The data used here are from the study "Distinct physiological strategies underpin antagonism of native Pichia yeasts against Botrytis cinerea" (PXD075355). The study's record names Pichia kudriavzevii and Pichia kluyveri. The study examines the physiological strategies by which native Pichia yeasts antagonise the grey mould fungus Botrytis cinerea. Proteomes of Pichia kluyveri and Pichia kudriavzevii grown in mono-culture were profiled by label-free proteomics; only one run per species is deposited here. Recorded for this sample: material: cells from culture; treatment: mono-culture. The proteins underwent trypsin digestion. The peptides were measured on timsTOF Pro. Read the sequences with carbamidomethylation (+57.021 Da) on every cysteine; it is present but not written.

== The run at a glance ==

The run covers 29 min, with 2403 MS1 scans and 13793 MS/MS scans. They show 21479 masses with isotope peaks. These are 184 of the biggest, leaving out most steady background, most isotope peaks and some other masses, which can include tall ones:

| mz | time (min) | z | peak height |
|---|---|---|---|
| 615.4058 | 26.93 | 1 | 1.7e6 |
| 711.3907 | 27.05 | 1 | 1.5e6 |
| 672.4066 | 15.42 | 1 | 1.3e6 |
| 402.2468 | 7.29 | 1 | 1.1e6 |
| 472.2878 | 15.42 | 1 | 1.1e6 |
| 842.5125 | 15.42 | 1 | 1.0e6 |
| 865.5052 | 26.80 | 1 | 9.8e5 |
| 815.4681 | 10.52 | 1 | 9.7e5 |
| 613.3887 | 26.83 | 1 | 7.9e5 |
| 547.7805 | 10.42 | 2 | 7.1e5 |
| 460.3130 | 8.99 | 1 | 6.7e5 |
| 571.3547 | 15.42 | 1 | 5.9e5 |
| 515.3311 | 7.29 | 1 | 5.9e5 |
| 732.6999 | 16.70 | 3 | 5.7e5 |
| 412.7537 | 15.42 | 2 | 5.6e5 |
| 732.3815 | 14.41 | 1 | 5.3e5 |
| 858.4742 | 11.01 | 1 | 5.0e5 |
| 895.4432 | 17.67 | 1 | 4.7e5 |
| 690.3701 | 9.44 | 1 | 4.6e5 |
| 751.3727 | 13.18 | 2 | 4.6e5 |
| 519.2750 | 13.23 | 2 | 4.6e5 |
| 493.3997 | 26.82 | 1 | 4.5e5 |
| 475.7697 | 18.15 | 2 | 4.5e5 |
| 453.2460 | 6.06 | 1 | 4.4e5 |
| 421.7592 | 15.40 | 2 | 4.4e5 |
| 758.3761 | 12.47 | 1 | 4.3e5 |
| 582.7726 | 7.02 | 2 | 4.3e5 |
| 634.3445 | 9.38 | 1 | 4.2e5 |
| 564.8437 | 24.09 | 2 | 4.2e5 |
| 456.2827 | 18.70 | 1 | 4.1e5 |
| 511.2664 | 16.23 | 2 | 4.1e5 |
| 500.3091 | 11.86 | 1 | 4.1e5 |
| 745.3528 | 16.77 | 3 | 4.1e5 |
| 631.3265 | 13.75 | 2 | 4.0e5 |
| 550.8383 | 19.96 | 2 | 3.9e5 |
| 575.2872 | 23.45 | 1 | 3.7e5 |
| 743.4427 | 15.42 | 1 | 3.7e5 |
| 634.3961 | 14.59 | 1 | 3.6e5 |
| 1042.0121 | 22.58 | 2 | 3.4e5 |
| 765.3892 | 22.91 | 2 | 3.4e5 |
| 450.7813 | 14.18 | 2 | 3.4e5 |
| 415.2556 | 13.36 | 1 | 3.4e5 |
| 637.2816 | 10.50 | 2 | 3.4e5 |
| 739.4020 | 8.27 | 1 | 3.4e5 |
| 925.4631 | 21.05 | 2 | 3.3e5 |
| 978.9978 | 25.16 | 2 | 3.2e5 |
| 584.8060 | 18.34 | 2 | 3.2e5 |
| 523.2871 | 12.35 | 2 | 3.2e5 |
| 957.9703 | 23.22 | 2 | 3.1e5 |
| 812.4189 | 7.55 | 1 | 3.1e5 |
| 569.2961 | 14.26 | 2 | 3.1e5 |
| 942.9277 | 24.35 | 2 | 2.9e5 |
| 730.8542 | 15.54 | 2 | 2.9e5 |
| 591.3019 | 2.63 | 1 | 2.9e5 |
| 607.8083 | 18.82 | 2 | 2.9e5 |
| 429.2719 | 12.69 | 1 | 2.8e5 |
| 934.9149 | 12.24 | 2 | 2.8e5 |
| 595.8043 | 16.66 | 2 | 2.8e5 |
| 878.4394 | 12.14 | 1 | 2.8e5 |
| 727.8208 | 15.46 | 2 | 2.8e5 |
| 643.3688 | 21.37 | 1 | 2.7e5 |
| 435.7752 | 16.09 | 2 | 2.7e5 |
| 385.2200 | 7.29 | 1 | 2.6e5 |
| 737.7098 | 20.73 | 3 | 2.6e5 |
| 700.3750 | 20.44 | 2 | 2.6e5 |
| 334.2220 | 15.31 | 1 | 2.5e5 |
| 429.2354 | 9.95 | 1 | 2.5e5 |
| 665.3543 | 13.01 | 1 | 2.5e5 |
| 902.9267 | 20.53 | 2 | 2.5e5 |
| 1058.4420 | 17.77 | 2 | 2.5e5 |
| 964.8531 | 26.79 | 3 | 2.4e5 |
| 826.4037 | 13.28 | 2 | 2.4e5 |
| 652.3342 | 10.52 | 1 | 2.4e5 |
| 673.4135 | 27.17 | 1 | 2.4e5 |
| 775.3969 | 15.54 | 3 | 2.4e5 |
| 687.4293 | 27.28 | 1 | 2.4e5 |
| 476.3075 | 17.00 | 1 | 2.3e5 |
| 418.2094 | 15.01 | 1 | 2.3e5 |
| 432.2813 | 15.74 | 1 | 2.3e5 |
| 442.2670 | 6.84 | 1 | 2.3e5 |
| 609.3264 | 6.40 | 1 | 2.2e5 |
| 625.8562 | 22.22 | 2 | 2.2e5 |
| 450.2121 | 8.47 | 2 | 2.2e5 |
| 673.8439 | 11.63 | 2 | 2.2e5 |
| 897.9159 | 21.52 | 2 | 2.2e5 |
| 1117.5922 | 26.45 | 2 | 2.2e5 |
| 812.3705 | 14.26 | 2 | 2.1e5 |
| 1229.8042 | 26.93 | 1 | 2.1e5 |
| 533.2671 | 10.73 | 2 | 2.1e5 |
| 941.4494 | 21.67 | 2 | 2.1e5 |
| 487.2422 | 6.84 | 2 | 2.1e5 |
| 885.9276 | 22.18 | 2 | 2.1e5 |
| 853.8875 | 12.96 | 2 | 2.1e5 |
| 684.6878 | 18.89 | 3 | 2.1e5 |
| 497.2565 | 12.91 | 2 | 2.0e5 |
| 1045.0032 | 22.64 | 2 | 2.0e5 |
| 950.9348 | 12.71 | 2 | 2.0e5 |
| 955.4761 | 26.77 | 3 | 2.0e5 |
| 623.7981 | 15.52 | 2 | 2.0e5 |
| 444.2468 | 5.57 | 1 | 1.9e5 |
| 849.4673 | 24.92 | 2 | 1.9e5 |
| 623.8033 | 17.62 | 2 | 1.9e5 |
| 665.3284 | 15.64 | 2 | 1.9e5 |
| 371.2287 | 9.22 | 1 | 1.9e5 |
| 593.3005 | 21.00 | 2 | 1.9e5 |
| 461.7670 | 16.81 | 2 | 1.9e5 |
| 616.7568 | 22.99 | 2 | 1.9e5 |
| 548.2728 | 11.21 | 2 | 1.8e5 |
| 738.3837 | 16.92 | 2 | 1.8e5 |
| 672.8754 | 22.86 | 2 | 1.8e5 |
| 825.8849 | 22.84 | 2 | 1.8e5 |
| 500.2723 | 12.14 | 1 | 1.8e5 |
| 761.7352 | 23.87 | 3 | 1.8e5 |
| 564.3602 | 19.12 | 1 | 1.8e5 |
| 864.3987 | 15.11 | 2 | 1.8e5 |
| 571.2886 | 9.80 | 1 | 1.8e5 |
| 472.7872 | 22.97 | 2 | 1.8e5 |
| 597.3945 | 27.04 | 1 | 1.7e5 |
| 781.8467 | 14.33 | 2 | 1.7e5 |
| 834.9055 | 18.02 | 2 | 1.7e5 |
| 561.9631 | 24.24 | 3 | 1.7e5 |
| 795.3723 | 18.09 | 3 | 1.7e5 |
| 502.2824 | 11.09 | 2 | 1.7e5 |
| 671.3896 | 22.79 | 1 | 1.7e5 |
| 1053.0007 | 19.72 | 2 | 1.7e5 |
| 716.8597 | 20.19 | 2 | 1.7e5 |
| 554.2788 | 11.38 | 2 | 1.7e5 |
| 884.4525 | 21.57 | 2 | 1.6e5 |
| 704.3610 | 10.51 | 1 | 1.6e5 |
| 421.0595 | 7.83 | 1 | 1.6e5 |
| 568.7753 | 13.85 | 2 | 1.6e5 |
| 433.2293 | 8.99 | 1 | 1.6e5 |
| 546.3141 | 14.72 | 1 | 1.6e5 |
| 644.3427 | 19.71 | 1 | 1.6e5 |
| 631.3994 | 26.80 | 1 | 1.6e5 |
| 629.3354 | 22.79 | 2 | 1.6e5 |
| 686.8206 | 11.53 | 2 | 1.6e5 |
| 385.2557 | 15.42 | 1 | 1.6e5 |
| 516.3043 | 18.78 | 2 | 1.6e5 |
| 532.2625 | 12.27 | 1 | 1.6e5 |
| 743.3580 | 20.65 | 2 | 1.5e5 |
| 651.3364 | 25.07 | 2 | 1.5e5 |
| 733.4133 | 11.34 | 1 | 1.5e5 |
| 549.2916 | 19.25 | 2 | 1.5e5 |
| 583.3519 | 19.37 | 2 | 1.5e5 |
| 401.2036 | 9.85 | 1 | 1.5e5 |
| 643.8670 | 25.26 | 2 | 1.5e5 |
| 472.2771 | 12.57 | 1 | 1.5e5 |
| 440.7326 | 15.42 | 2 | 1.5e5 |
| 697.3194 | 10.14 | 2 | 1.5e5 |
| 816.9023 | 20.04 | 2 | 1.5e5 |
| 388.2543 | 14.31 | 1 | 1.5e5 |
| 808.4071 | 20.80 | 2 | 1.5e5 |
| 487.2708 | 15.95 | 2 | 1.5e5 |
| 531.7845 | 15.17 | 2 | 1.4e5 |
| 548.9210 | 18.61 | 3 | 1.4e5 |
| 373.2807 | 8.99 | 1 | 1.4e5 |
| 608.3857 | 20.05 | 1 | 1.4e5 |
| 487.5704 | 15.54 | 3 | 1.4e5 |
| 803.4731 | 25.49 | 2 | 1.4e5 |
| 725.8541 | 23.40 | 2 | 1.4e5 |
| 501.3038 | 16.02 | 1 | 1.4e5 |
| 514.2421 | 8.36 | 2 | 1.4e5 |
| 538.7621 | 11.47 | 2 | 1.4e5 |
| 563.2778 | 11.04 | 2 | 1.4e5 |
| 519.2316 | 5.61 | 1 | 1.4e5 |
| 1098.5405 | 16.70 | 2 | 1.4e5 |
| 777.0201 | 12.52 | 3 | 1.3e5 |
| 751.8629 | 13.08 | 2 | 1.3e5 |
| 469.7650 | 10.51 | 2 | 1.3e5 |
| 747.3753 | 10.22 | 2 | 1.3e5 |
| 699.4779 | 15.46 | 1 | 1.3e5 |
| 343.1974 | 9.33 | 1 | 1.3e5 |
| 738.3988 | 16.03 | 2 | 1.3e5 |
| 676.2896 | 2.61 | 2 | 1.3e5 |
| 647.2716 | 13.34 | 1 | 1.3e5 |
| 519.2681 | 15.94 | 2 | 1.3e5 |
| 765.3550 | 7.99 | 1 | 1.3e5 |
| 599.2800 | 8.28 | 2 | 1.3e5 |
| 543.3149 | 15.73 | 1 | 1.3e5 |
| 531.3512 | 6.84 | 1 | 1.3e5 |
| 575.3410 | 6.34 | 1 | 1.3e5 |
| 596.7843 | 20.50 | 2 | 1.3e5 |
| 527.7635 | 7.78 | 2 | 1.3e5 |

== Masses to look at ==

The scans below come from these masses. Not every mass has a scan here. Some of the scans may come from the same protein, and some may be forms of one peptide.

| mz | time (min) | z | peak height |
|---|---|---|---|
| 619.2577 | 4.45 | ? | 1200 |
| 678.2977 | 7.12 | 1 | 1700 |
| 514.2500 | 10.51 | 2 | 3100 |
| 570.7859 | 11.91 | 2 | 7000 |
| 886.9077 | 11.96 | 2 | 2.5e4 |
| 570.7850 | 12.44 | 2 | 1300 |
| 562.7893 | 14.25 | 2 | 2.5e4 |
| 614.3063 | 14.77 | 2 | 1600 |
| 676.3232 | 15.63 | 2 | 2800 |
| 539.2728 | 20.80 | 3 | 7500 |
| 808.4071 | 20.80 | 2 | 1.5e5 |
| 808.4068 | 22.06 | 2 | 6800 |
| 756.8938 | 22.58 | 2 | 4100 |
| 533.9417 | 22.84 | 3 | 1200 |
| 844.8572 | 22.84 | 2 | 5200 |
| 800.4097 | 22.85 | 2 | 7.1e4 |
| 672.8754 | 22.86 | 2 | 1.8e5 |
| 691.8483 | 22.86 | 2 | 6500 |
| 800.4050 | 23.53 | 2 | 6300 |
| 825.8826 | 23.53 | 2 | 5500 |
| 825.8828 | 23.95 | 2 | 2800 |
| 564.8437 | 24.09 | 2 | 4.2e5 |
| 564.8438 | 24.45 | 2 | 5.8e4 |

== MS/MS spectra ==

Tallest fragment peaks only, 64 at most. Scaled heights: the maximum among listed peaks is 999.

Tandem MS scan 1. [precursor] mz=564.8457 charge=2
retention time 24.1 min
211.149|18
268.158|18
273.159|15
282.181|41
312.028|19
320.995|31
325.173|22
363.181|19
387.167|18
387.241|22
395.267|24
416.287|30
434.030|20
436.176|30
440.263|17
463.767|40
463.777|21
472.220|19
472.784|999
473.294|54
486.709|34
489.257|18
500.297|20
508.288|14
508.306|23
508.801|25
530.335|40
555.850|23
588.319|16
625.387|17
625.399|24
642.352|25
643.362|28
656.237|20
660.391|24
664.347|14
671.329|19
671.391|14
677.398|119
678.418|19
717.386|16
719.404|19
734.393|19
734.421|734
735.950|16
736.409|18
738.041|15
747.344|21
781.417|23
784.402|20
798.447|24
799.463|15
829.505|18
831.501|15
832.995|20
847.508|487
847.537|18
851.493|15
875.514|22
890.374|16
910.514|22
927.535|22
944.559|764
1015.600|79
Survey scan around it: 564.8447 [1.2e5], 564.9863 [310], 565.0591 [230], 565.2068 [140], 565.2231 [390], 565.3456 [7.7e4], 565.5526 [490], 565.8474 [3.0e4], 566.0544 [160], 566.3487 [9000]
Peak identities: 416.287 [y4], 530.335 [y5 +N], 677.398 [y6 +F], 734.421 [y7 +G], 847.508 [y8 +L], 944.559 [y9 +P], 472.784 [y9++], 1015.600 [y10 +A], 508.306 [y10++], 282.181 [b3 +IAP], 395.267 [b4 +L], 717.386 [y7-NH3], 927.535 [y9-NH3]
Suggested sequence: IAPLGFNLGVK
Assignment confidence: 99%
Source protein: glucan 1,3-beta-glucosidase (BOH78_2598, A0A099P0V1)

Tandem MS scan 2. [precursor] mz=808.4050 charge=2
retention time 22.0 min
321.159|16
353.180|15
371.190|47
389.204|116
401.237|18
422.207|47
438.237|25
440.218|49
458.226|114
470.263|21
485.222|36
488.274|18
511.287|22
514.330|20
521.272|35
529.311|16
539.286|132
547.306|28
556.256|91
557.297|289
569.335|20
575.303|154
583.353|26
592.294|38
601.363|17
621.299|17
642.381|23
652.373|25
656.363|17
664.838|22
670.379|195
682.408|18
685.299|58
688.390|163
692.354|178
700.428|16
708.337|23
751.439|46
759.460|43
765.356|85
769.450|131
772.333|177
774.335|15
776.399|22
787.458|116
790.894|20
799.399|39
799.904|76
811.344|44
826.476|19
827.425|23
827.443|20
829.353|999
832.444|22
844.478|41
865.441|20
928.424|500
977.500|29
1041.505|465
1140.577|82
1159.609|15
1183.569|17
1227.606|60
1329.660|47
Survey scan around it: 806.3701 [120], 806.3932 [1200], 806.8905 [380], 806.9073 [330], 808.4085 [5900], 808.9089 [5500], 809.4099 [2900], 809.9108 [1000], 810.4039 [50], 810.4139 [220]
Peak identities: 485.222 [y3 +M[+15.9949]YR], 556.256 [y4 +A], 685.299 [y5 +E], 772.333 [y6 +S], 829.353 [y7 +G], 928.424 [y8 +V], 1041.505 [y9 +L], 1140.577 [y10 +V], 1227.606 [y11 +S], 389.204 [b4], 575.303 [b6 +SV], 688.390 [b7 +L], 787.458 [b8 +V], 844.478 [b9 +G], 321.159 [y2-NH3], 621.299 [y5-CH4SO], 708.337 [y6-CH4SO], 765.356 [y7-CH4SO], 811.344 [y7-H2O], 371.190 [b4-H2O], 458.226 [b5-H2O], 557.297 [b6-H2O], 670.379 [b7-H2O], 769.450 [b8-H2O], 826.476 [b9-H2O], 759.460 [a8], 799.399 [p-H2O++], 401.237 [int. ITSV]
Suggested sequence: SSITSVLVGSEAM[+15.9949]YR
Assignment confidence: 99%
Source protein: glucan 1,3-beta-glucosidase (BOH78_2598, A0A099P0V1)

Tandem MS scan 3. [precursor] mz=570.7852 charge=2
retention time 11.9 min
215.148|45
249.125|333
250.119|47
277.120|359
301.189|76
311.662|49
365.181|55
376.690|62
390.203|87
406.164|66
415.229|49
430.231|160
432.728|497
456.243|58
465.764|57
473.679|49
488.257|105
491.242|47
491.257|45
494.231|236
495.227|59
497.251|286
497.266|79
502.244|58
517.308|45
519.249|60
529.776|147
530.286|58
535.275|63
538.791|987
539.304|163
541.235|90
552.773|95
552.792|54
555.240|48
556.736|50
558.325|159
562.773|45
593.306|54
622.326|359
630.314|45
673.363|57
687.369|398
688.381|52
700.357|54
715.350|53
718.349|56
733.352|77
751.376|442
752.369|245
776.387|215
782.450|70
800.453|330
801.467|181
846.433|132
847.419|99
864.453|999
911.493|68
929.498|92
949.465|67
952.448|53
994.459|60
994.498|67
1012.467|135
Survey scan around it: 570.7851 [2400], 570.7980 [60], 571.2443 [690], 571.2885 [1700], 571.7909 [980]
Peak identities: 365.181 [y3 +AM[+15.9949]K], 494.231 [y4 +E], 622.326 [y5 +K], 311.662 [y5++], 751.376 [y6 +E], 864.453 [y7 +L], 432.728 [y7++], 497.251 [y8++ +E], 277.120 [b2 +FE], 390.203 [b3 +L], 519.249 [b4 +E], 776.387 [b6 +KE], 847.419 [b7 +A], 994.459 [b8 +M[+15.9949]], 301.189 [y3-CH4SO], 430.231 [y4-CH4SO], 558.325 [y5-CH4SO], 687.369 [y6-CH4SO], 733.352 [y6-H2O], 800.453 [y7-CH4SO], 846.433 [y7-H2O], 929.498 [y8-CH4SO], 630.314 [b5-NH3], 249.125 [a2], 538.791 [p-CH4SO++]
Suggested sequence: FELEKEAM[+15.9949]K
Assignment confidence: 99%
Source protein: glucan 1,3-beta-glucosidase (BOH78_2598, A0A099P0V1)

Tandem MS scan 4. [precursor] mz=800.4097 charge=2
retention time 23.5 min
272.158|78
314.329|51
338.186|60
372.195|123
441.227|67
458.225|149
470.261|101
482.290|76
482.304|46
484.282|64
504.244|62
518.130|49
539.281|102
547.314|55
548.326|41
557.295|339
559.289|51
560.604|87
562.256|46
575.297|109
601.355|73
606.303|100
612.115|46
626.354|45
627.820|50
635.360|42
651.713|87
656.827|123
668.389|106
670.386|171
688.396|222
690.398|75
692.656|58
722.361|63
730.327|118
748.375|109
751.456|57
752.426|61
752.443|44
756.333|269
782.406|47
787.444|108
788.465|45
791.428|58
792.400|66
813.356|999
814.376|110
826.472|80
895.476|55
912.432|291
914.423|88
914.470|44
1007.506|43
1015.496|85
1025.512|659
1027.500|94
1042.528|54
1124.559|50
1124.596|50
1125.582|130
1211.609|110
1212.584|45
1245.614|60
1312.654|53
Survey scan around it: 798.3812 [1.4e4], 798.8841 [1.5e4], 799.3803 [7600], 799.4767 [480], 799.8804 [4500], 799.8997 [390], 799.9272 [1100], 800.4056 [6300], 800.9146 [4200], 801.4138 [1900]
Against scan 2, this peptide measures about 15.99 Da lighter. Shared peaks include scan 2's b6, b7 and b8. Moved by the same mass: scan 2's y6 to 756.333, y7 to 813.356, y8 to 912.432, y9 to 1025.512, y11 to 1211.609.
Peak identities: 338.186 [y2 +YR], 756.333 [y6], 813.356 [y7 +G], 912.432 [y8 +V], 1025.512 [y9 +L], 1124.559 [y10 +V], 1211.609 [y11 +S], 606.303 [y11++], 1312.654 [y12 +T], 656.827 [y12++], 575.297 [b6], 688.396 [b7 +L], 787.444 [b8 +V], 1007.506 [y9-H2O], 504.244 [y9-H2O++], 748.375 [y14-NH3++], 458.225 [b5-H2O], 557.295 [b6-H2O], 670.386 [b7-H2O], 826.472 [b9-H2O], 1042.528 [b11-H2O]
Suggested sequence: SSITSVLVGSEAMYR
Assignment confidence: 99%
Source protein: glucan 1,3-beta-glucosidase (BOH78_2598, A0A099P0V1)

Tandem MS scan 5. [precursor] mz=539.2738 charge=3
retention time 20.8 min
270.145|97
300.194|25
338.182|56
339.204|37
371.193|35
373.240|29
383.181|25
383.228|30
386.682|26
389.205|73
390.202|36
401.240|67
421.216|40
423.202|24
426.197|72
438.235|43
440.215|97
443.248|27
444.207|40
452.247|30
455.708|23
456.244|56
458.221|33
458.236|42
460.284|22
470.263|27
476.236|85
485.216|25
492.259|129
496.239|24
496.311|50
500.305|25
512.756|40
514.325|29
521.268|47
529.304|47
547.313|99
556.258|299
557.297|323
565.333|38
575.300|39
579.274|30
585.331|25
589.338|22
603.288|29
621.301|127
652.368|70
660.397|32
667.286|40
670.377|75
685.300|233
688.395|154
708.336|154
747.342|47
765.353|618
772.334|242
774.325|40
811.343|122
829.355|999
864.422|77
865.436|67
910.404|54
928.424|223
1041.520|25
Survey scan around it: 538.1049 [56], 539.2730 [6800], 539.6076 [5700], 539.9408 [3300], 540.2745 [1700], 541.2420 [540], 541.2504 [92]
Same neutral mass as scan 2, at another charge. Shared peaks include scan 2's b7, y3, y4, y5, y6, y7, y8 and y9.
Peak identities: 338.182 [y2 +YR], 485.216 [y3 +M[+15.9949]], 556.258 [y4 +A], 685.300 [y5 +E], 772.334 [y6 +S], 829.355 [y7 +G], 928.424 [y8 +V], 1041.520 [y9 +L], 389.205 [b4], 476.236 [b5 +S], 575.300 [b6 +V], 688.395 [b7 +L], 492.259 [y4-CH4SO], 621.301 [y5-CH4SO], 667.286 [y5-H2O], 708.336 [y6-CH4SO], 765.353 [y7-CH4SO], 811.343 [y7-H2O], 864.422 [y8-CH4SO], 910.404 [y8-H2O], 455.708 [y8-H2O++], 270.145 [b3-H2O], 371.193 [b4-H2O], 458.221 [b5-H2O], 557.297 [b6-H2O], 670.377 [b7-H2O], 547.313 [a6], 660.397 [a7], 300.194 [int. SVL], 401.240 [int. ITSV]
Suggested sequence: SSITSVLVGSEAM[+15.9949]YR
Assignment confidence: 99%
Source protein: glucan 1,3-beta-glucosidase (BOH78_2598, A0A099P0V1)

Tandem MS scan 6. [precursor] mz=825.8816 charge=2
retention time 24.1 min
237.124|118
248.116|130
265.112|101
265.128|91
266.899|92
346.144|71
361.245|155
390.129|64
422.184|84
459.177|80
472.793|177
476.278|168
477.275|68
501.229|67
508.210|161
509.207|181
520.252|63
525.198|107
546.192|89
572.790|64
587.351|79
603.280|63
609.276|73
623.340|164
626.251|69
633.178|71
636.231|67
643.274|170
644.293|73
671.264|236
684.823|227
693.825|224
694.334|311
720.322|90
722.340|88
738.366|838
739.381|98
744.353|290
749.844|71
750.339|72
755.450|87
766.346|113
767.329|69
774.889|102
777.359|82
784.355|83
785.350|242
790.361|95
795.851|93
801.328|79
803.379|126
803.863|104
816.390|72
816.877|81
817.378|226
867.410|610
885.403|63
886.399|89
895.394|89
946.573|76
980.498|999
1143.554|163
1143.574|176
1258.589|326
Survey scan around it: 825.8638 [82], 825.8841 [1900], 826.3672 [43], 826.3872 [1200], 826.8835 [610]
Peak identities: 361.245 [y3 +TLK], 476.278 [y4 +D], 623.340 [y5 +F], 738.366 [y6 +D], 867.410 [y7 +E], 980.498 [y8 +L], 1143.554 [y9 +Y], 1258.589 [y10 +D], 693.825 [y11++ +Q], 744.353 [y12++ +T], 508.210 [b4], 671.264 [b5 +Y], 784.355 [b6 +L], 684.823 [y11-H2O++], 766.346 [b6-H2O], 767.329 [b6-NH3], 895.394 [b7-H2O], 237.124 [a2], 643.274 [a5], 816.877 [p-H2O++], 817.378 [p-NH3++]
Suggested sequence: YTQDYLEDFDTLK
Assignment confidence: 99%
Source protein: glucan 1,3-beta-glucosidase (BOH78_2598, A0A099P0V1)

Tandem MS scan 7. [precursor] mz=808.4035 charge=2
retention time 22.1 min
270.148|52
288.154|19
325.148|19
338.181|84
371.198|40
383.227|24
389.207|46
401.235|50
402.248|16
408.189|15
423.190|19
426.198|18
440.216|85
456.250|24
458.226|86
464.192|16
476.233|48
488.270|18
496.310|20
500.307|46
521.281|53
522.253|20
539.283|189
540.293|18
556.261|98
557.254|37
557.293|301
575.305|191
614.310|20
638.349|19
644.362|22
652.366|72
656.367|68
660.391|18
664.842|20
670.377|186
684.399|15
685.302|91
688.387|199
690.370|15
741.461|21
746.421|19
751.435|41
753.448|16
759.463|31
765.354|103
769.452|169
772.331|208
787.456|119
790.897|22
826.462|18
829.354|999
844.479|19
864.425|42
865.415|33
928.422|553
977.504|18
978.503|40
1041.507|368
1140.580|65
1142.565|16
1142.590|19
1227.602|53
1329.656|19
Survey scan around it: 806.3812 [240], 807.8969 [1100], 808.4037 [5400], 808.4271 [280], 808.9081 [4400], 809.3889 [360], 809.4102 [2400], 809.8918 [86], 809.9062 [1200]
The same precursor as scan 2 and at about the same time. Shared peaks include scan 2's y4, y5, y6, y7, y8, y9, y10 and y11.
Peak identities: 338.181 [y2 +YR], 556.261 [y4 +AM[+15.9949]], 685.302 [y5 +E], 772.331 [y6 +S], 829.354 [y7 +G], 928.422 [y8 +V], 1041.507 [y9 +L], 1140.580 [y10 +V], 1227.602 [y11 +S], 614.310 [y11++], 664.842 [y12++ +T], 288.154 [b3 +SSI], 389.207 [b4 +T], 476.233 [b5 +S], 575.305 [b6 +V], 688.387 [b7 +L], 787.456 [b8 +V], 844.479 [b9 +G], 765.354 [y7-CH4SO], 864.425 [y8-CH4SO], 977.504 [y9-CH4SO], 270.148 [b3-H2O], 371.198 [b4-H2O], 458.226 [b5-H2O], 557.293 [b6-H2O], 670.377 [b7-H2O], 769.452 [b8-H2O], 826.462 [b9-H2O], 660.391 [a7], 759.463 [a8]
Suggested sequence: SSITSVLVGSEAM[+15.9949]YR
Assignment confidence: 99%
Source protein: glucan 1,3-beta-glucosidase (BOH78_2598, A0A099P0V1)

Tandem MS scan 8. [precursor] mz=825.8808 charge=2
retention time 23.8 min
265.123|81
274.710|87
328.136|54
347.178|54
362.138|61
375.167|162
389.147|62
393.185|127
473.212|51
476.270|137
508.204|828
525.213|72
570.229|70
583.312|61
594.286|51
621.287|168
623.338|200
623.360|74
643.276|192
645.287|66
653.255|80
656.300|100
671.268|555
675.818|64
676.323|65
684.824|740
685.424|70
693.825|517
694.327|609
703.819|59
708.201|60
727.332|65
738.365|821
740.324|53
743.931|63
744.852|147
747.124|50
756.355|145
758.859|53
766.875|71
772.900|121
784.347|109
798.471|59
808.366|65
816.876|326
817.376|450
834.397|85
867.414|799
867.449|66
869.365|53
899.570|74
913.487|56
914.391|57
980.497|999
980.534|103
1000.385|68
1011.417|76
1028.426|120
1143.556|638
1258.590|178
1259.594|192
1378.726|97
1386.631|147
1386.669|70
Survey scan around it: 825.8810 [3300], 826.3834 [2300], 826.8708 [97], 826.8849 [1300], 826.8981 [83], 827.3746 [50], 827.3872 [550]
Same precursor as scan 6 and at about the same time. The peaks in common include scan 6's y4, y5, y6, y7, y8, y9, y10 and y11++.
Peak identities: 476.270 [y4], 623.338 [y5 +F], 738.365 [y6 +D], 867.414 [y7 +E], 980.497 [y8 +L], 1143.556 [y9 +Y], 1258.590 [y10 +D], 1386.631 [y11 +Q], 693.825 [y11++], 265.123 [b2 +YT], 508.204 [b4 +QD], 671.268 [b5 +Y], 784.347 [b6 +L], 1028.426 [b8 +ED], 621.287 [y10-NH3++], 684.824 [y11-H2O++], 375.167 [b3-H2O], 653.255 [b5-H2O], 643.276 [a5], 756.355 [a6], 816.876 [p-H2O++], 817.376 [p-NH3++], 694.327 [y11++ isotope], 1259.594 [y10 isotope]
Suggested sequence: YTQDYLEDFDTLK
Assignment confidence: 99%
Source protein: glucan 1,3-beta-glucosidase (BOH78_2598, A0A099P0V1)

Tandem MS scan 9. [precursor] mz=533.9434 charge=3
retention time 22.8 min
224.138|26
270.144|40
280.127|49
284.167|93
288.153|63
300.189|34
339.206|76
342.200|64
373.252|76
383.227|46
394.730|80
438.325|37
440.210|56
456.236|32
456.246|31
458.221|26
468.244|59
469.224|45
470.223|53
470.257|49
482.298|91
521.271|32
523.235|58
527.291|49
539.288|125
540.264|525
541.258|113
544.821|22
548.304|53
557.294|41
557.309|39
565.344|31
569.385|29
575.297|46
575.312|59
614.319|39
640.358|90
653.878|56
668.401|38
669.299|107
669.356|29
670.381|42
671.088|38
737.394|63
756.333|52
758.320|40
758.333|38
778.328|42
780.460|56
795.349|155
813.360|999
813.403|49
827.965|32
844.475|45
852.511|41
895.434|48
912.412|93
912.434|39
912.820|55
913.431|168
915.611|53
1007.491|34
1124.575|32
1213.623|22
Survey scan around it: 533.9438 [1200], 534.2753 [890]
Same neutral mass as scan 4, in a different charge state. Recurring here: scan 4's b6, y6, y7, y8 and y10.
Peak identities: 469.224 [y3 +MYR], 540.264 [y4 +A], 669.299 [y5 +E], 756.333 [y6 +S], 813.360 [y7 +G], 912.434 [y8 +V], 1124.575 [y10 +VL], 288.153 [b3 +SSI], 575.297 [b6 +TSV], 844.475 [b9 +LVG], 523.235 [y4-NH3], 795.349 [y7-H2O], 1007.491 [y9-H2O], 270.144 [b3-H2O], 458.221 [b5-H2O], 557.294 [b6-H2O], 670.381 [b7-H2O], 300.189 [int. SVL]
Suggested sequence: SSITSVLVGSEAMYR
Assignment confidence: 99%
Source protein: glucan 1,3-beta-glucosidase (BOH78_2598, A0A099P0V1)

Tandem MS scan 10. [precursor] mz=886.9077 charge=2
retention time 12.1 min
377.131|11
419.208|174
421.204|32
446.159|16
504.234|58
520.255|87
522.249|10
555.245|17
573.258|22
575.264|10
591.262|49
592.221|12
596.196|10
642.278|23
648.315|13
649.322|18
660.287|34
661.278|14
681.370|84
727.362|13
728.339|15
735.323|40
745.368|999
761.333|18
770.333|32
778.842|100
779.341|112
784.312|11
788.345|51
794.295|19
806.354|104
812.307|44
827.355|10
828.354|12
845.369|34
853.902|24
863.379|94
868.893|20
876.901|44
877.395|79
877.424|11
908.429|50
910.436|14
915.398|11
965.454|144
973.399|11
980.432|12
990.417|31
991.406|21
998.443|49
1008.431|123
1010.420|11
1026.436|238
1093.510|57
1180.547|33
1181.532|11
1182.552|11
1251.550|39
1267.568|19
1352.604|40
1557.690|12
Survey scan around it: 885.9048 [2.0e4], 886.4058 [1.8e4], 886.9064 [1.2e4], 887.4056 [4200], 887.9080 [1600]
Peak identities: -
Suggested sequence: unidentified
A peptide near this m/z would explain some peaks: TLSSDSSQGYPQTPM[+15.9949]R/2 at m/z 885.90, with 419.208 [y3], 504.234 [b5], 520.255 [y4], 591.262 [b6], 648.315 [y5], 745.368 [y6], 806.354 [b8], 863.379 [b9], 908.429 [y7], 965.454 [y8], 1026.436 [b10], 1093.510 [y9], 1180.547 [y10], 1251.550 [b12], 1267.568 [y11], 1352.604 [b13]

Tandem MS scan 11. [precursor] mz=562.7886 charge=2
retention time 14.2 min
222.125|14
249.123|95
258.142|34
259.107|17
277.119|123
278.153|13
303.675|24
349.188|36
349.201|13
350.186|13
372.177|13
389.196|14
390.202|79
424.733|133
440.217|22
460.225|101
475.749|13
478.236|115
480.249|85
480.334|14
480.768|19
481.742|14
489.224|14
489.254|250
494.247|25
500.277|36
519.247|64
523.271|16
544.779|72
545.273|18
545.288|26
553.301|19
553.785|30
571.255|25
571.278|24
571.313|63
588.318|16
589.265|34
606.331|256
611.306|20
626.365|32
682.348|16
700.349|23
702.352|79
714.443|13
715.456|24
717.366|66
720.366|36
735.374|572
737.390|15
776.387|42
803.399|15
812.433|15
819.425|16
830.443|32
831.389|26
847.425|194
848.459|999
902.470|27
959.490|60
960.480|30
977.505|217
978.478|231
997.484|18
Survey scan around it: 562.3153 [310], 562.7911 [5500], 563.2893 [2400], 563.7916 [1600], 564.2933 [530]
Against scan 3, the neutral mass is about 15.99 Da lighter. Shared peaks include scan 3's b2, b3, b4, b6 and b7. Shifted by that mass: that scan's y3 to 349.188, y4 to 478.236, y5 to 606.331, y6 to 735.374, y7 to 848.459.
Peak identities: 278.153 [y2 +MK], 349.188 [y3 +A], 478.236 [y4 +E], 606.331 [y5 +K], 735.374 [y6 +E], 848.459 [y7 +L], 424.733 [y7++], 977.505 [y8 +E], 489.254 [y8++], 277.119 [b2 +FE], 390.202 [b3 +L], 519.247 [b4 +E], 776.387 [b6 +KE], 847.425 [b7 +A], 460.225 [y4-H2O], 588.318 [y5-H2O], 717.366 [y6-H2O], 830.443 [y7-H2O], 959.490 [y8-H2O], 960.480 [y8-NH3], 480.249 [y8-H2O++], 259.107 [b2-H2O], 249.123 [a2], 819.425 [a7], 553.785 [p-H2O++], 372.177 [int. ELE], 500.277 [int. ELEK]
Suggested sequence: FELEKEAMK
Assignment confidence: 99%
Source protein: glucan 1,3-beta-glucosidase (BOH78_2598, A0A099P0V1)

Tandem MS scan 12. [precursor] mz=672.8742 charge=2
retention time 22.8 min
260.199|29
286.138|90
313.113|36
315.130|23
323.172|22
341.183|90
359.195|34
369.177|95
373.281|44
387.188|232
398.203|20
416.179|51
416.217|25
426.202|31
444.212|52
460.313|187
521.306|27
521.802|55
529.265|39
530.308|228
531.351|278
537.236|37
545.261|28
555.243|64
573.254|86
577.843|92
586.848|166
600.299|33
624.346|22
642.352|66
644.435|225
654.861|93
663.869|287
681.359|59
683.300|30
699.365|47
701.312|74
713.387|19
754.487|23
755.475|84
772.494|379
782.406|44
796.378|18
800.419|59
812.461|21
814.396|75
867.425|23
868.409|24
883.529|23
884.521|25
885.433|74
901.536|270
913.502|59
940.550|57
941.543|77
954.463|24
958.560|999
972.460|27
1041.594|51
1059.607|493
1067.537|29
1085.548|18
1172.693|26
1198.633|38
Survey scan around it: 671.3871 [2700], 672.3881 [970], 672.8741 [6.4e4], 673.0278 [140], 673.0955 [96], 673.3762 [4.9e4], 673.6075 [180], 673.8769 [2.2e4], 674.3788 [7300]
Peak identities: 260.199 [y2 +IK], 373.281 [y3 +L], 460.313 [y4 +S], 531.351 [y5 +A], 644.435 [y6 +L], 772.494 [y7 +Q], 901.536 [y8 +E], 958.560 [y9 +G], 1059.607 [y10 +T], 530.308 [y10++], 1172.693 [y11 +L], 586.848 [y11++], 286.138 [b3 +GDL], 387.188 [b4 +T], 444.212 [b5 +G], 573.254 [b6 +E], 701.312 [b7 +Q], 814.396 [b8 +L], 885.433 [b9 +A], 972.460 [b10 +S], 1085.548 [b11 +L], 1198.633 [b12 +I], 754.487 [y7-H2O], 755.475 [y7-NH3], 883.529 [y8-H2O], 940.550 [y9-H2O], 1041.594 [y10-H2O], 521.306 [y10-H2O++], 577.843 [y11-H2O++], 369.177 [b4-H2O], 426.202 [b5-H2O], 555.243 [b6-H2O], 683.300 [b7-H2O], 796.378 [b8-H2O], 867.425 [b9-H2O], 868.409 [b9-NH3], 954.463 [b10-H2O], 1067.537 [b11-H2O], 359.195 [a4], 416.217 [a5], 545.261 [a6], 663.869 [p-H2O++], 315.130 [int. GEQ], 416.179 [int. TGEQ]
Suggested sequence: GDLTGEQLASLIK
Assignment confidence: 99%
Source protein: glucan 1,3-beta-glucosidase (BOH78_2598, A0A099P0V1)

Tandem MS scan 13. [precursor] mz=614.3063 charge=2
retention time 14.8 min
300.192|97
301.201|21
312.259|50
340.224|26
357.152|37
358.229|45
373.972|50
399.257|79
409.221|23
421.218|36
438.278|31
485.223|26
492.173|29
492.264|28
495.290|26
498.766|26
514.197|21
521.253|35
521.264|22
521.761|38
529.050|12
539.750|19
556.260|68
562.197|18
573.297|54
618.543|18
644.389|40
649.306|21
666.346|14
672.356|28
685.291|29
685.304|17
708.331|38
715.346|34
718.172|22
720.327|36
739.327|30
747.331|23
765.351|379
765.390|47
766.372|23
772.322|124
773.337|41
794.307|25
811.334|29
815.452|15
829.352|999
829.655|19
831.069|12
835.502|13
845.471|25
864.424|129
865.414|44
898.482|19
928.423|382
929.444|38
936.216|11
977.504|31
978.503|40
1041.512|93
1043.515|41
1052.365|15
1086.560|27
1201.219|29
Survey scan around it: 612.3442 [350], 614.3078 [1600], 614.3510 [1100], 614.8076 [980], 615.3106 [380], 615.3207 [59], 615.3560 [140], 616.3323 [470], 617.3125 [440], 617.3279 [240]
Against scan 7, this peptide measures about 388.19 Da lighter. Shared peaks include scan 7's y4, y5, y6, y7, y8 and y9. Shifted by that mass: scan 7's b7 to 300.192 (b3 here), b8 to 399.257 (b4 here).
Peak identities: 485.223 [y3 +M[+15.9949]YR], 556.260 [y4 +A], 685.304 [y5 +E], 772.322 [y6 +S], 829.352 [y7 +G], 928.423 [y8 +V], 1041.512 [y9 +L], 521.253 [y9++], 300.192 [b3 +SVL], 399.257 [b4 +V], 672.356 [b7 +GSE], 421.218 [y3-CH4SO], 708.331 [y6-CH4SO], 765.351 [y7-CH4SO], 811.334 [y7-H2O], 864.424 [y8-CH4SO], 977.504 [y9-CH4SO], 438.278 [b5-H2O]
Suggested sequence: SVLVGSEAM[+15.9949]YR
Assignment confidence: 99%
Source protein: glucan 1,3-beta-glucosidase (BOH78_2598, A0A099P0V1)

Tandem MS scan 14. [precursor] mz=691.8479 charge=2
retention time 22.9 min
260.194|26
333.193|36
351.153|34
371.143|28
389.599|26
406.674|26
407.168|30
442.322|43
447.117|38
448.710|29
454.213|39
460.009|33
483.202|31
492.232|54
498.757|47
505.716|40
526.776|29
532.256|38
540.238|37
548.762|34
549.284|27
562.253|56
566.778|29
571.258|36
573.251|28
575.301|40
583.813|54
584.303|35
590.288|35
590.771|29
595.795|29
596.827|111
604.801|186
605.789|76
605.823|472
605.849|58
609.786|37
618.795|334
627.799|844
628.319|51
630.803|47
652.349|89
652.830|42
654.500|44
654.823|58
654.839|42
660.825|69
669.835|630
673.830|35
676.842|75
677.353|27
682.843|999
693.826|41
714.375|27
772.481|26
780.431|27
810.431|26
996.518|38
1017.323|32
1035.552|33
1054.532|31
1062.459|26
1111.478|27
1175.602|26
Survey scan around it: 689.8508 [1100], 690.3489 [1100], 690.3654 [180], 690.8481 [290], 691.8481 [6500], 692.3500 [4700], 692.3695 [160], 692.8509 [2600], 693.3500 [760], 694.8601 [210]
Peak identities: -
Suggested sequence: unknown

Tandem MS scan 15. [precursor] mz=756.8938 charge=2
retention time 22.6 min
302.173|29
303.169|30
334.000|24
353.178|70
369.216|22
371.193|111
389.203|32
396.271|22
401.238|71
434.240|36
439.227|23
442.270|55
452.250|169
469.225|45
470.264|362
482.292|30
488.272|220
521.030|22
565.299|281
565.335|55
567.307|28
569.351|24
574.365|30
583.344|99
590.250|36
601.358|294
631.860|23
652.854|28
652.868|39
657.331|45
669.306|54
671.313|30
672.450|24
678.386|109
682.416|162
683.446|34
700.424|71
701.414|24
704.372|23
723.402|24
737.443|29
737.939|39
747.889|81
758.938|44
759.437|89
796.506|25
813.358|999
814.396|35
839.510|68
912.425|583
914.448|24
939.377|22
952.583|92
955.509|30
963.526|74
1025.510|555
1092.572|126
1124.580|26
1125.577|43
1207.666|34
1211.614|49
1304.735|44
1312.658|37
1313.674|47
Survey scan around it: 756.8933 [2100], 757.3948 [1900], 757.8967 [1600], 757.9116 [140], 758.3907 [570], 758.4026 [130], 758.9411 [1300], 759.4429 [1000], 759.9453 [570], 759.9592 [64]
Against scan 4, the neutral mass is about 87.03 Da lighter. Recurring here: that scan's y7, y8, y9, y10, y11 and y12. Moved by the same mass: scan 4's b6 to 488.272 (b5 here), b7 to 601.358 (b6 here), b8 to 700.424 (b7 here), y6 to 669.306 (y5 here).
Peak identities: 469.225 [y3 +MYR], 669.306 [y5 +EA], 813.358 [y7 +GS], 912.425 [y8 +V], 1025.510 [y9 +L], 1124.580 [y10 +V], 1211.614 [y11 +S], 1312.658 [y12 +T], 302.173 [b3 +SIT], 389.203 [b4 +S], 488.272 [b5 +V], 601.358 [b6 +L], 700.424 [b7 +V], 704.372 [y13-H2O++], 371.193 [b4-H2O], 470.264 [b5-H2O], 583.344 [b6-H2O], 682.416 [b7-H2O], 955.509 [b10-H2O], 747.889 [p-H2O++], 401.238 [int. ITSV]
Suggested sequence: SITSVLVGSEAMYR
Assignment confidence: 99%
Source protein: glucan 1,3-beta-glucosidase (BOH78_2598, A0A099P0V1)

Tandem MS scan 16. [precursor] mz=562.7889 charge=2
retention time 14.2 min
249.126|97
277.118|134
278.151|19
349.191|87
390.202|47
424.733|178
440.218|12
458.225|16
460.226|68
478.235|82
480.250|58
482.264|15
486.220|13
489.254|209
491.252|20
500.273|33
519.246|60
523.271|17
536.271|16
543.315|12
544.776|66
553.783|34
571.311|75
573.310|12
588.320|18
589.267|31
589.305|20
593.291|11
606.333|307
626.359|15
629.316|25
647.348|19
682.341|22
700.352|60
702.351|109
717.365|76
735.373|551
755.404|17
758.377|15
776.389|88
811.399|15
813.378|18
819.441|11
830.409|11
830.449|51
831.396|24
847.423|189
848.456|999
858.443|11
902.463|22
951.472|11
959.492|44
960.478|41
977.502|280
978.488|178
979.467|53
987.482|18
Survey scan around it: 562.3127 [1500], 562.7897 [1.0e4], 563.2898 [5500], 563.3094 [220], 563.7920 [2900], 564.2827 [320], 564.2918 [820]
Same precursor as scan 11 and at about the same time. Recurring here: scan 11's y3, y4, y5, y6, y7, y7++, y8 and y8++.
Peak identities: 278.151 [y2 +MK], 349.191 [y3 +A], 478.235 [y4 +E], 606.333 [y5 +K], 735.373 [y6 +E], 848.456 [y7 +L], 424.733 [y7++], 977.502 [y8 +E], 489.254 [y8++], 277.118 [b2 +FE], 390.202 [b3 +L], 519.246 [b4 +E], 647.348 [b5 +K], 776.389 [b6 +E], 847.423 [b7 +A], 460.226 [y4-H2O], 588.320 [y5-H2O], 589.305 [y5-NH3], 717.365 [y6-H2O], 830.449 [y7-H2O], 959.492 [y8-H2O], 960.478 [y8-NH3], 480.250 [y8-H2O++], 758.377 [b6-H2O], 249.126 [a2], 491.252 [a4], 553.783 [p-H2O++], 458.225 [int. EKEA], 500.273 [int. ELEK]
Suggested sequence: FELEKEAMK
Assignment confidence: 99%
Source protein: glucan 1,3-beta-glucosidase (BOH78_2598, A0A099P0V1)

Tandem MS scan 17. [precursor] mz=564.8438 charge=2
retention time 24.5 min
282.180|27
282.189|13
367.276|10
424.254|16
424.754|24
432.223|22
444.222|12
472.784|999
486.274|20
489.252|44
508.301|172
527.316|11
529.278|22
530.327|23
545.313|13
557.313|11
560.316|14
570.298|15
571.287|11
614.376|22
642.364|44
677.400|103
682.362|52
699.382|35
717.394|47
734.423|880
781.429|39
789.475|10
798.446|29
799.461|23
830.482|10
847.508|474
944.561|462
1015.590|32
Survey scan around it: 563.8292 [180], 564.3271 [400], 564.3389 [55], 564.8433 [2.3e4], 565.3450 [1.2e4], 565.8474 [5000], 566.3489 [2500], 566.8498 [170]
The same precursor as scan 1 and at about the same time. The peaks in common include that scan's y5, y6, y7, y8, y9, y9++, y10 and y10++.
Peak identities: 530.327 [y5], 677.400 [y6 +F], 734.423 [y7 +G], 847.508 [y8 +L], 424.254 [y8++], 944.561 [y9 +P], 472.784 [y9++], 1015.590 [y10 +A], 508.301 [y10++], 282.180 [b3 +IAP], 717.394 [y7-NH3], 830.482 [y8-NH3], 432.223 [int. LGFN], 529.278 [int. PLGFN], 642.364 [int. PLGFNL]
Suggested sequence: IAPLGFNLGVK
Assignment confidence: 99%
Source protein: glucan 1,3-beta-glucosidase (BOH78_2598, A0A099P0V1)

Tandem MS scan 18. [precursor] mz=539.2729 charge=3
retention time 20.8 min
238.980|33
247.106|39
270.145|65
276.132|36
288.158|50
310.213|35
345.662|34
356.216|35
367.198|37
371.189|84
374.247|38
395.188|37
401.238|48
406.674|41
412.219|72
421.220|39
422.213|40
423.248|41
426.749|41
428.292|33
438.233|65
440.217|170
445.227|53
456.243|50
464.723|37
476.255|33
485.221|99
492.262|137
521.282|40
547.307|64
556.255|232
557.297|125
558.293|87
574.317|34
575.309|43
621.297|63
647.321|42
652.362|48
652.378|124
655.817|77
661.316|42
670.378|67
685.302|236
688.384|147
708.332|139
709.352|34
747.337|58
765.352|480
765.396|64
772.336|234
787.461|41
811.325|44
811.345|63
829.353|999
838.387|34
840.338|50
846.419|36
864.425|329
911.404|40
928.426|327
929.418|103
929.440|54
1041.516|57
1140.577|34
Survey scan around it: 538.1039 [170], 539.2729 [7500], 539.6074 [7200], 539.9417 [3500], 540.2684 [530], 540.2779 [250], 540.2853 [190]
Same neutral mass as scan 2, at another charge. Shared peaks include that scan's y3, y4, y5, y6, y7, y8, y9 and y10.
Peak identities: 485.221 [y3 +M[+15.9949]YR], 556.255 [y4 +A], 685.302 [y5 +E], 772.336 [y6 +S], 829.353 [y7 +G], 928.426 [y8 +V], 464.723 [y8++], 1041.516 [y9 +L], 1140.577 [y10 +V], 288.158 [b3 +SSI], 575.309 [b6 +TSV], 688.384 [b7 +L], 787.461 [b8 +V], 421.220 [y3-CH4SO], 492.262 [y4-CH4SO], 708.332 [y6-CH4SO], 811.345 [y7-H2O], 406.674 [y7-NH3++], 864.425 [y8-CH4SO], 911.404 [y8-NH3], 270.145 [b3-H2O], 371.189 [b4-H2O], 557.297 [b6-H2O], 670.378 [b7-H2O]
Suggested sequence: SSITSVLVGSEAM[+15.9949]YR
Assignment confidence: 99%
Source protein: glucan 1,3-beta-glucosidase (BOH78_2598, A0A099P0V1)

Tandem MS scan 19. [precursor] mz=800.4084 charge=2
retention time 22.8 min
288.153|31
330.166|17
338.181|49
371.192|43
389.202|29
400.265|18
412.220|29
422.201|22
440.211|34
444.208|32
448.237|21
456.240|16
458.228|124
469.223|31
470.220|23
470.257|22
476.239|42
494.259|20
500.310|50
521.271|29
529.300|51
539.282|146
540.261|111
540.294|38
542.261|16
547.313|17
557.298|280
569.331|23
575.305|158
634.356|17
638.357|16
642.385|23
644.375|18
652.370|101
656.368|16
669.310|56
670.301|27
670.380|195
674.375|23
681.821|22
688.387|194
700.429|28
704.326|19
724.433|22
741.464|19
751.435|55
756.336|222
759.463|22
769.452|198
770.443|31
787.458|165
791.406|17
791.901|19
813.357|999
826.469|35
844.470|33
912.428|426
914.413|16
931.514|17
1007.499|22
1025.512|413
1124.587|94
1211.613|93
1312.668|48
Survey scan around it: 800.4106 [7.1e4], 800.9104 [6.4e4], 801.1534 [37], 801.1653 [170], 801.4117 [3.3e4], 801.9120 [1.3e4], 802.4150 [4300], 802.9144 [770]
Same precursor as scan 4. Recurring here: that scan's b8, y2, y6, y7, y8, y9, y11 and y12.
Peak identities: 338.181 [y2 +YR], 469.223 [y3 +M], 540.261 [y4 +A], 669.310 [y5 +E], 756.336 [y6 +S], 813.357 [y7 +G], 912.428 [y8 +V], 1025.512 [y9 +L], 1124.587 [y10 +V], 1211.613 [y11 +S], 1312.668 [y12 +T], 288.153 [b3 +SSI], 389.202 [b4 +T], 476.239 [b5 +S], 575.305 [b6 +V], 688.387 [b7 +L], 787.458 [b8 +V], 844.470 [b9 +G], 931.514 [b10 +S], 1007.499 [y9-H2O], 371.192 [b4-H2O], 458.228 [b5-H2O], 557.298 [b6-H2O], 670.380 [b7-H2O], 769.452 [b8-H2O], 826.469 [b9-H2O], 547.313 [a6], 759.463 [a8], 791.406 [p-H2O++], 791.901 [p-NH3++]
Suggested sequence: SSITSVLVGSEAMYR
Assignment confidence: 99%
Source protein: glucan 1,3-beta-glucosidase (BOH78_2598, A0A099P0V1)

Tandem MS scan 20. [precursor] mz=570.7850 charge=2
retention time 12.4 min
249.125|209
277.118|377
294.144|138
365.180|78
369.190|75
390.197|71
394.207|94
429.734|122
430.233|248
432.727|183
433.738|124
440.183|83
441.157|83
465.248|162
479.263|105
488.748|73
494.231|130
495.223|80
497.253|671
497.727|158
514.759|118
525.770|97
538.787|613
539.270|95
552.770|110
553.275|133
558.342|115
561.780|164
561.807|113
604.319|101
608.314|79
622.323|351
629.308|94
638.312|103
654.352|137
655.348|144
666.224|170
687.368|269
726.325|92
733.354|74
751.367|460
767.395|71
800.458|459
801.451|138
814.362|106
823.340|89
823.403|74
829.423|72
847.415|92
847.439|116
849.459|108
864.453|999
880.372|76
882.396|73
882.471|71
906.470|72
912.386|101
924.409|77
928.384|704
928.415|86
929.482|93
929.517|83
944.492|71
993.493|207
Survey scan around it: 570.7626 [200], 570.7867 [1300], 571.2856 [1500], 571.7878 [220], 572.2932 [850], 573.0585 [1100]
Same precursor as scan 3. The peaks in common include scan 3's b7, y3, y4, y5, y6, y7, y7++ and y8++.
Peak identities: 294.144 [y2 +M[+15.9949]K], 365.180 [y3 +A], 494.231 [y4 +E], 622.323 [y5 +K], 751.367 [y6 +E], 864.453 [y7 +L], 432.727 [y7++], 993.493 [y8 +E], 497.253 [y8++], 277.118 [b2 +FE], 390.197 [b3 +L], 847.415 [b7], 497.727 [b8++ +M[+15.9949]], 604.319 [y5-H2O], 687.368 [y6-CH4SO], 733.354 [y6-H2O], 465.248 [y8-CH4SO++], 829.423 [b7-H2O], 249.125 [a2], 538.787 [p-CH4SO++], 561.780 [p-H2O++]
Suggested sequence: FELEKEAM[+15.9949]K
Assignment confidence: 99%
Source protein: glucan 1,3-beta-glucosidase (BOH78_2598, A0A099P0V1)

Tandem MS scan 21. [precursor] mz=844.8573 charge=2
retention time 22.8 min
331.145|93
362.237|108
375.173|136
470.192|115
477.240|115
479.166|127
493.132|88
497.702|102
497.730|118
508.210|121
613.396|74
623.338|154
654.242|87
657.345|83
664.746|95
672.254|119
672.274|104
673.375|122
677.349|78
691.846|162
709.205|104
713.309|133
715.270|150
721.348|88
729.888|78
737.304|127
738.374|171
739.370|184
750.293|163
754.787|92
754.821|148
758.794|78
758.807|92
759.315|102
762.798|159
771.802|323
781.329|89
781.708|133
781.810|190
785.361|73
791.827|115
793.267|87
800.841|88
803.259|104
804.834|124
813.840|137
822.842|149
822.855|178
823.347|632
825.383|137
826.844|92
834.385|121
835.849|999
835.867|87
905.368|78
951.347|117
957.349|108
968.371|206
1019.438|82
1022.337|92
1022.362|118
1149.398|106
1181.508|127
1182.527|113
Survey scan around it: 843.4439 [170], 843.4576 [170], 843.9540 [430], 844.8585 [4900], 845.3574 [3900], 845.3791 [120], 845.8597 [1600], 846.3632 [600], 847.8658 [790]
Peak identities: 623.338 [y5], 738.374 [y6 +D], 905.368 [y7 +E[+37.9469]], 1181.508 [y9 +YL], 508.210 [b4], 951.347 [b7 +YLE[+37.9469]], 721.348 [y6-NH3], 754.821 [y12-NH3++], 375.173 [b3-H2O], 654.242 [b5-NH3], 835.849 [p-H2O++], 477.240 [int. FDTL]
Suggested sequence: YTQDYLEDFDTLK + a calcium ion in place of two protons (+37.947 Da) (site open)
Assignment confidence: 40%
Source protein: glucan 1,3-beta-glucosidase (BOH78_2598, A0A099P0V1), if the peptide is right

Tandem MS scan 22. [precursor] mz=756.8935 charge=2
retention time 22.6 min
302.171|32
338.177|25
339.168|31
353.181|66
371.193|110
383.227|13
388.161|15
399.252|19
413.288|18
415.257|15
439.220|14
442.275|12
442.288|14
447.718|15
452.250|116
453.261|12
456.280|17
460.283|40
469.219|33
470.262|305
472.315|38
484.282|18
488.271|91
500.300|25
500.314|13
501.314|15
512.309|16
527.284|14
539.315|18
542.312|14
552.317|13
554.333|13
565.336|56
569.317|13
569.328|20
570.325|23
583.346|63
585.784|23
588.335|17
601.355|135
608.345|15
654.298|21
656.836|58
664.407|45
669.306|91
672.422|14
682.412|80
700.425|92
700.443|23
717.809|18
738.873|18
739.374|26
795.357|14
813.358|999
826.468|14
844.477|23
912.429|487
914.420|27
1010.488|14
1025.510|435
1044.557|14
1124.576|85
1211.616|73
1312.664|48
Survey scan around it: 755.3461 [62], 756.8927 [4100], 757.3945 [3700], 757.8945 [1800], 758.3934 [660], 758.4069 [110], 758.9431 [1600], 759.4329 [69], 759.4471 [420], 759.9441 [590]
Same precursor as scan 15 and at about the same time. Shared peaks include that scan's y3, y5, y7, y8, y9, y10, y11 and y12.
Peak identities: 469.219 [y3 +MYR], 669.306 [y5 +EA], 813.358 [y7 +GS], 912.429 [y8 +V], 1025.510 [y9 +L], 1124.576 [y10 +V], 1211.616 [y11 +S], 1312.664 [y12 +T], 656.836 [y12++], 302.171 [b3 +SIT], 488.271 [b5 +SV], 601.355 [b6 +L], 700.425 [b7 +V], 844.477 [b9 +GS], 1044.557 [b11 +EA], 371.193 [b4-H2O], 470.262 [b5-H2O], 583.346 [b6-H2O], 682.412 [b7-H2O], 826.468 [b9-H2O]
Suggested sequence: SITSVLVGSEAMYR
Assignment confidence: 99%
Source protein: glucan 1,3-beta-glucosidase (BOH78_2598, A0A099P0V1)

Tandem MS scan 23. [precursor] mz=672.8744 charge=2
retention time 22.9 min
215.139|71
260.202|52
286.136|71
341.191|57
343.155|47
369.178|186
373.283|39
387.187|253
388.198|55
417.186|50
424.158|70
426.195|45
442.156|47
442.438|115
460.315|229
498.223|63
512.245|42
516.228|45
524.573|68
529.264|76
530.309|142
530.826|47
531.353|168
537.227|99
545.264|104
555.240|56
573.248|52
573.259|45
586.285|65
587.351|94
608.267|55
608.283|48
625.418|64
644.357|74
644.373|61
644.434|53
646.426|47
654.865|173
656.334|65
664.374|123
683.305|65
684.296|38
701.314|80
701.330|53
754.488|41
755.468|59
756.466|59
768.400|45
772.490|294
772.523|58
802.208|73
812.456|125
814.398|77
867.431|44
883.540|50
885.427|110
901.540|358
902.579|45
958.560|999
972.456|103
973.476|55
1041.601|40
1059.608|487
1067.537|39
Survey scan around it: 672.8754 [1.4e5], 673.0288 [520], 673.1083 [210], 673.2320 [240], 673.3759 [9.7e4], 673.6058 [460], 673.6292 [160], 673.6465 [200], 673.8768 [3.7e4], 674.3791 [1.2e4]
The same precursor as scan 12 and at about the same time. Shared peaks include scan 12's y4, y5, y6, y7, y8, y9, y10 and y10++.
Peak identities: 260.202 [y2 +IK], 373.283 [y3 +L], 460.315 [y4 +S], 531.353 [y5 +A], 644.434 [y6 +L], 772.490 [y7 +Q], 901.540 [y8 +E], 958.560 [y9 +G], 1059.608 [y10 +T], 530.309 [y10++], 644.357 [y12++ +DL], 286.136 [b3 +GDL], 387.187 [b4 +T], 573.248 [b6 +GE], 701.314 [b7 +Q], 814.398 [b8 +L], 885.427 [b9 +A], 972.456 [b10 +S], 754.488 [y7-H2O], 755.468 [y7-NH3], 883.540 [y8-H2O], 1041.601 [y10-H2O], 369.178 [b4-H2O], 426.195 [b5-H2O], 555.240 [b6-H2O], 683.305 [b7-H2O], 684.296 [b7-NH3], 867.431 [b9-H2O], 1067.537 [b11-H2O], 215.139 [int. LT]
Suggested sequence: GDLTGEQLASLIK
Assignment confidence: 99%
Source protein: glucan 1,3-beta-glucosidase (BOH78_2598, A0A099P0V1)

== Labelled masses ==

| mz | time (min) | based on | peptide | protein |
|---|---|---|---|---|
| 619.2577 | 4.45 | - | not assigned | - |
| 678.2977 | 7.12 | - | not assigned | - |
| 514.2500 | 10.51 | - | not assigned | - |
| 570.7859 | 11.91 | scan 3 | FELEKEAM[+15.9949]K | glucan 1,3-beta-glucosidase (A0A099P0V1) |
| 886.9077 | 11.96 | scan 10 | not assigned | - |
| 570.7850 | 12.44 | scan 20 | FELEKEAM[+15.9949]K | glucan 1,3-beta-glucosidase (A0A099P0V1) |
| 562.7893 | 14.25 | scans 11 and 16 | FELEKEAMK | glucan 1,3-beta-glucosidase (A0A099P0V1) |
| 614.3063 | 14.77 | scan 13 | SVLVGSEAM[+15.9949]YR | glucan 1,3-beta-glucosidase (A0A099P0V1) |
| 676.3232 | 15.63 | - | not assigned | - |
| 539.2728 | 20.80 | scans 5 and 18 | SSITSVLVGSEAM[+15.9949]YR | glucan 1,3-beta-glucosidase (A0A099P0V1) |
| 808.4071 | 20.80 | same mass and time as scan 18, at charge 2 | SSITSVLVGSEAM[+15.9949]YR | glucan 1,3-beta-glucosidase (A0A099P0V1) |
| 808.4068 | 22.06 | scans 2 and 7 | SSITSVLVGSEAM[+15.9949]YR | glucan 1,3-beta-glucosidase (A0A099P0V1) |
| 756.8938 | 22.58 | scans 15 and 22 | SITSVLVGSEAMYR | glucan 1,3-beta-glucosidase (A0A099P0V1) |
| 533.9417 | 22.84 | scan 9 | SSITSVLVGSEAMYR | glucan 1,3-beta-glucosidase (A0A099P0V1) |
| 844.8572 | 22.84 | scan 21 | YTQDYLEDFDTLK, carrying a calcium ion in place of two protons (+37.947 Da) at an undetermined site (only a guess) | glucan 1,3-beta-glucosidase (A0A099P0V1), if the peptide is right |
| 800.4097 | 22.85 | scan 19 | SSITSVLVGSEAMYR | glucan 1,3-beta-glucosidase (A0A099P0V1) |
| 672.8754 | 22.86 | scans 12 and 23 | GDLTGEQLASLIK | glucan 1,3-beta-glucosidase (A0A099P0V1) |
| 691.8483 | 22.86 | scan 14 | not assigned | - |
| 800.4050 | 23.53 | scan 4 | SSITSVLVGSEAMYR | glucan 1,3-beta-glucosidase (A0A099P0V1) |
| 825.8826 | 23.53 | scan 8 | YTQDYLEDFDTLK | glucan 1,3-beta-glucosidase (A0A099P0V1) |
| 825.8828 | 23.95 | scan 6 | YTQDYLEDFDTLK | glucan 1,3-beta-glucosidase (A0A099P0V1) |
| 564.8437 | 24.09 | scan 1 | IAPLGFNLGVK | glucan 1,3-beta-glucosidase (A0A099P0V1) |
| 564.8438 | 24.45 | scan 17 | IAPLGFNLGVK | glucan 1,3-beta-glucosidase (A0A099P0V1) |

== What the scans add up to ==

- Scans 1, 2, 3, 4, 5, 6, 7, 8, 9, 11, 12, 13, 15, 16, 17, 18, 19, 20, 22 and 23: 7 peptides of glucan 1,3-beta-glucosidase (BOH78_2598, A0A099P0V1). These scans cover residues 22-32, 40-52, 95-103 and 112-139 of its 309 residues. Scan 21 may belong here too.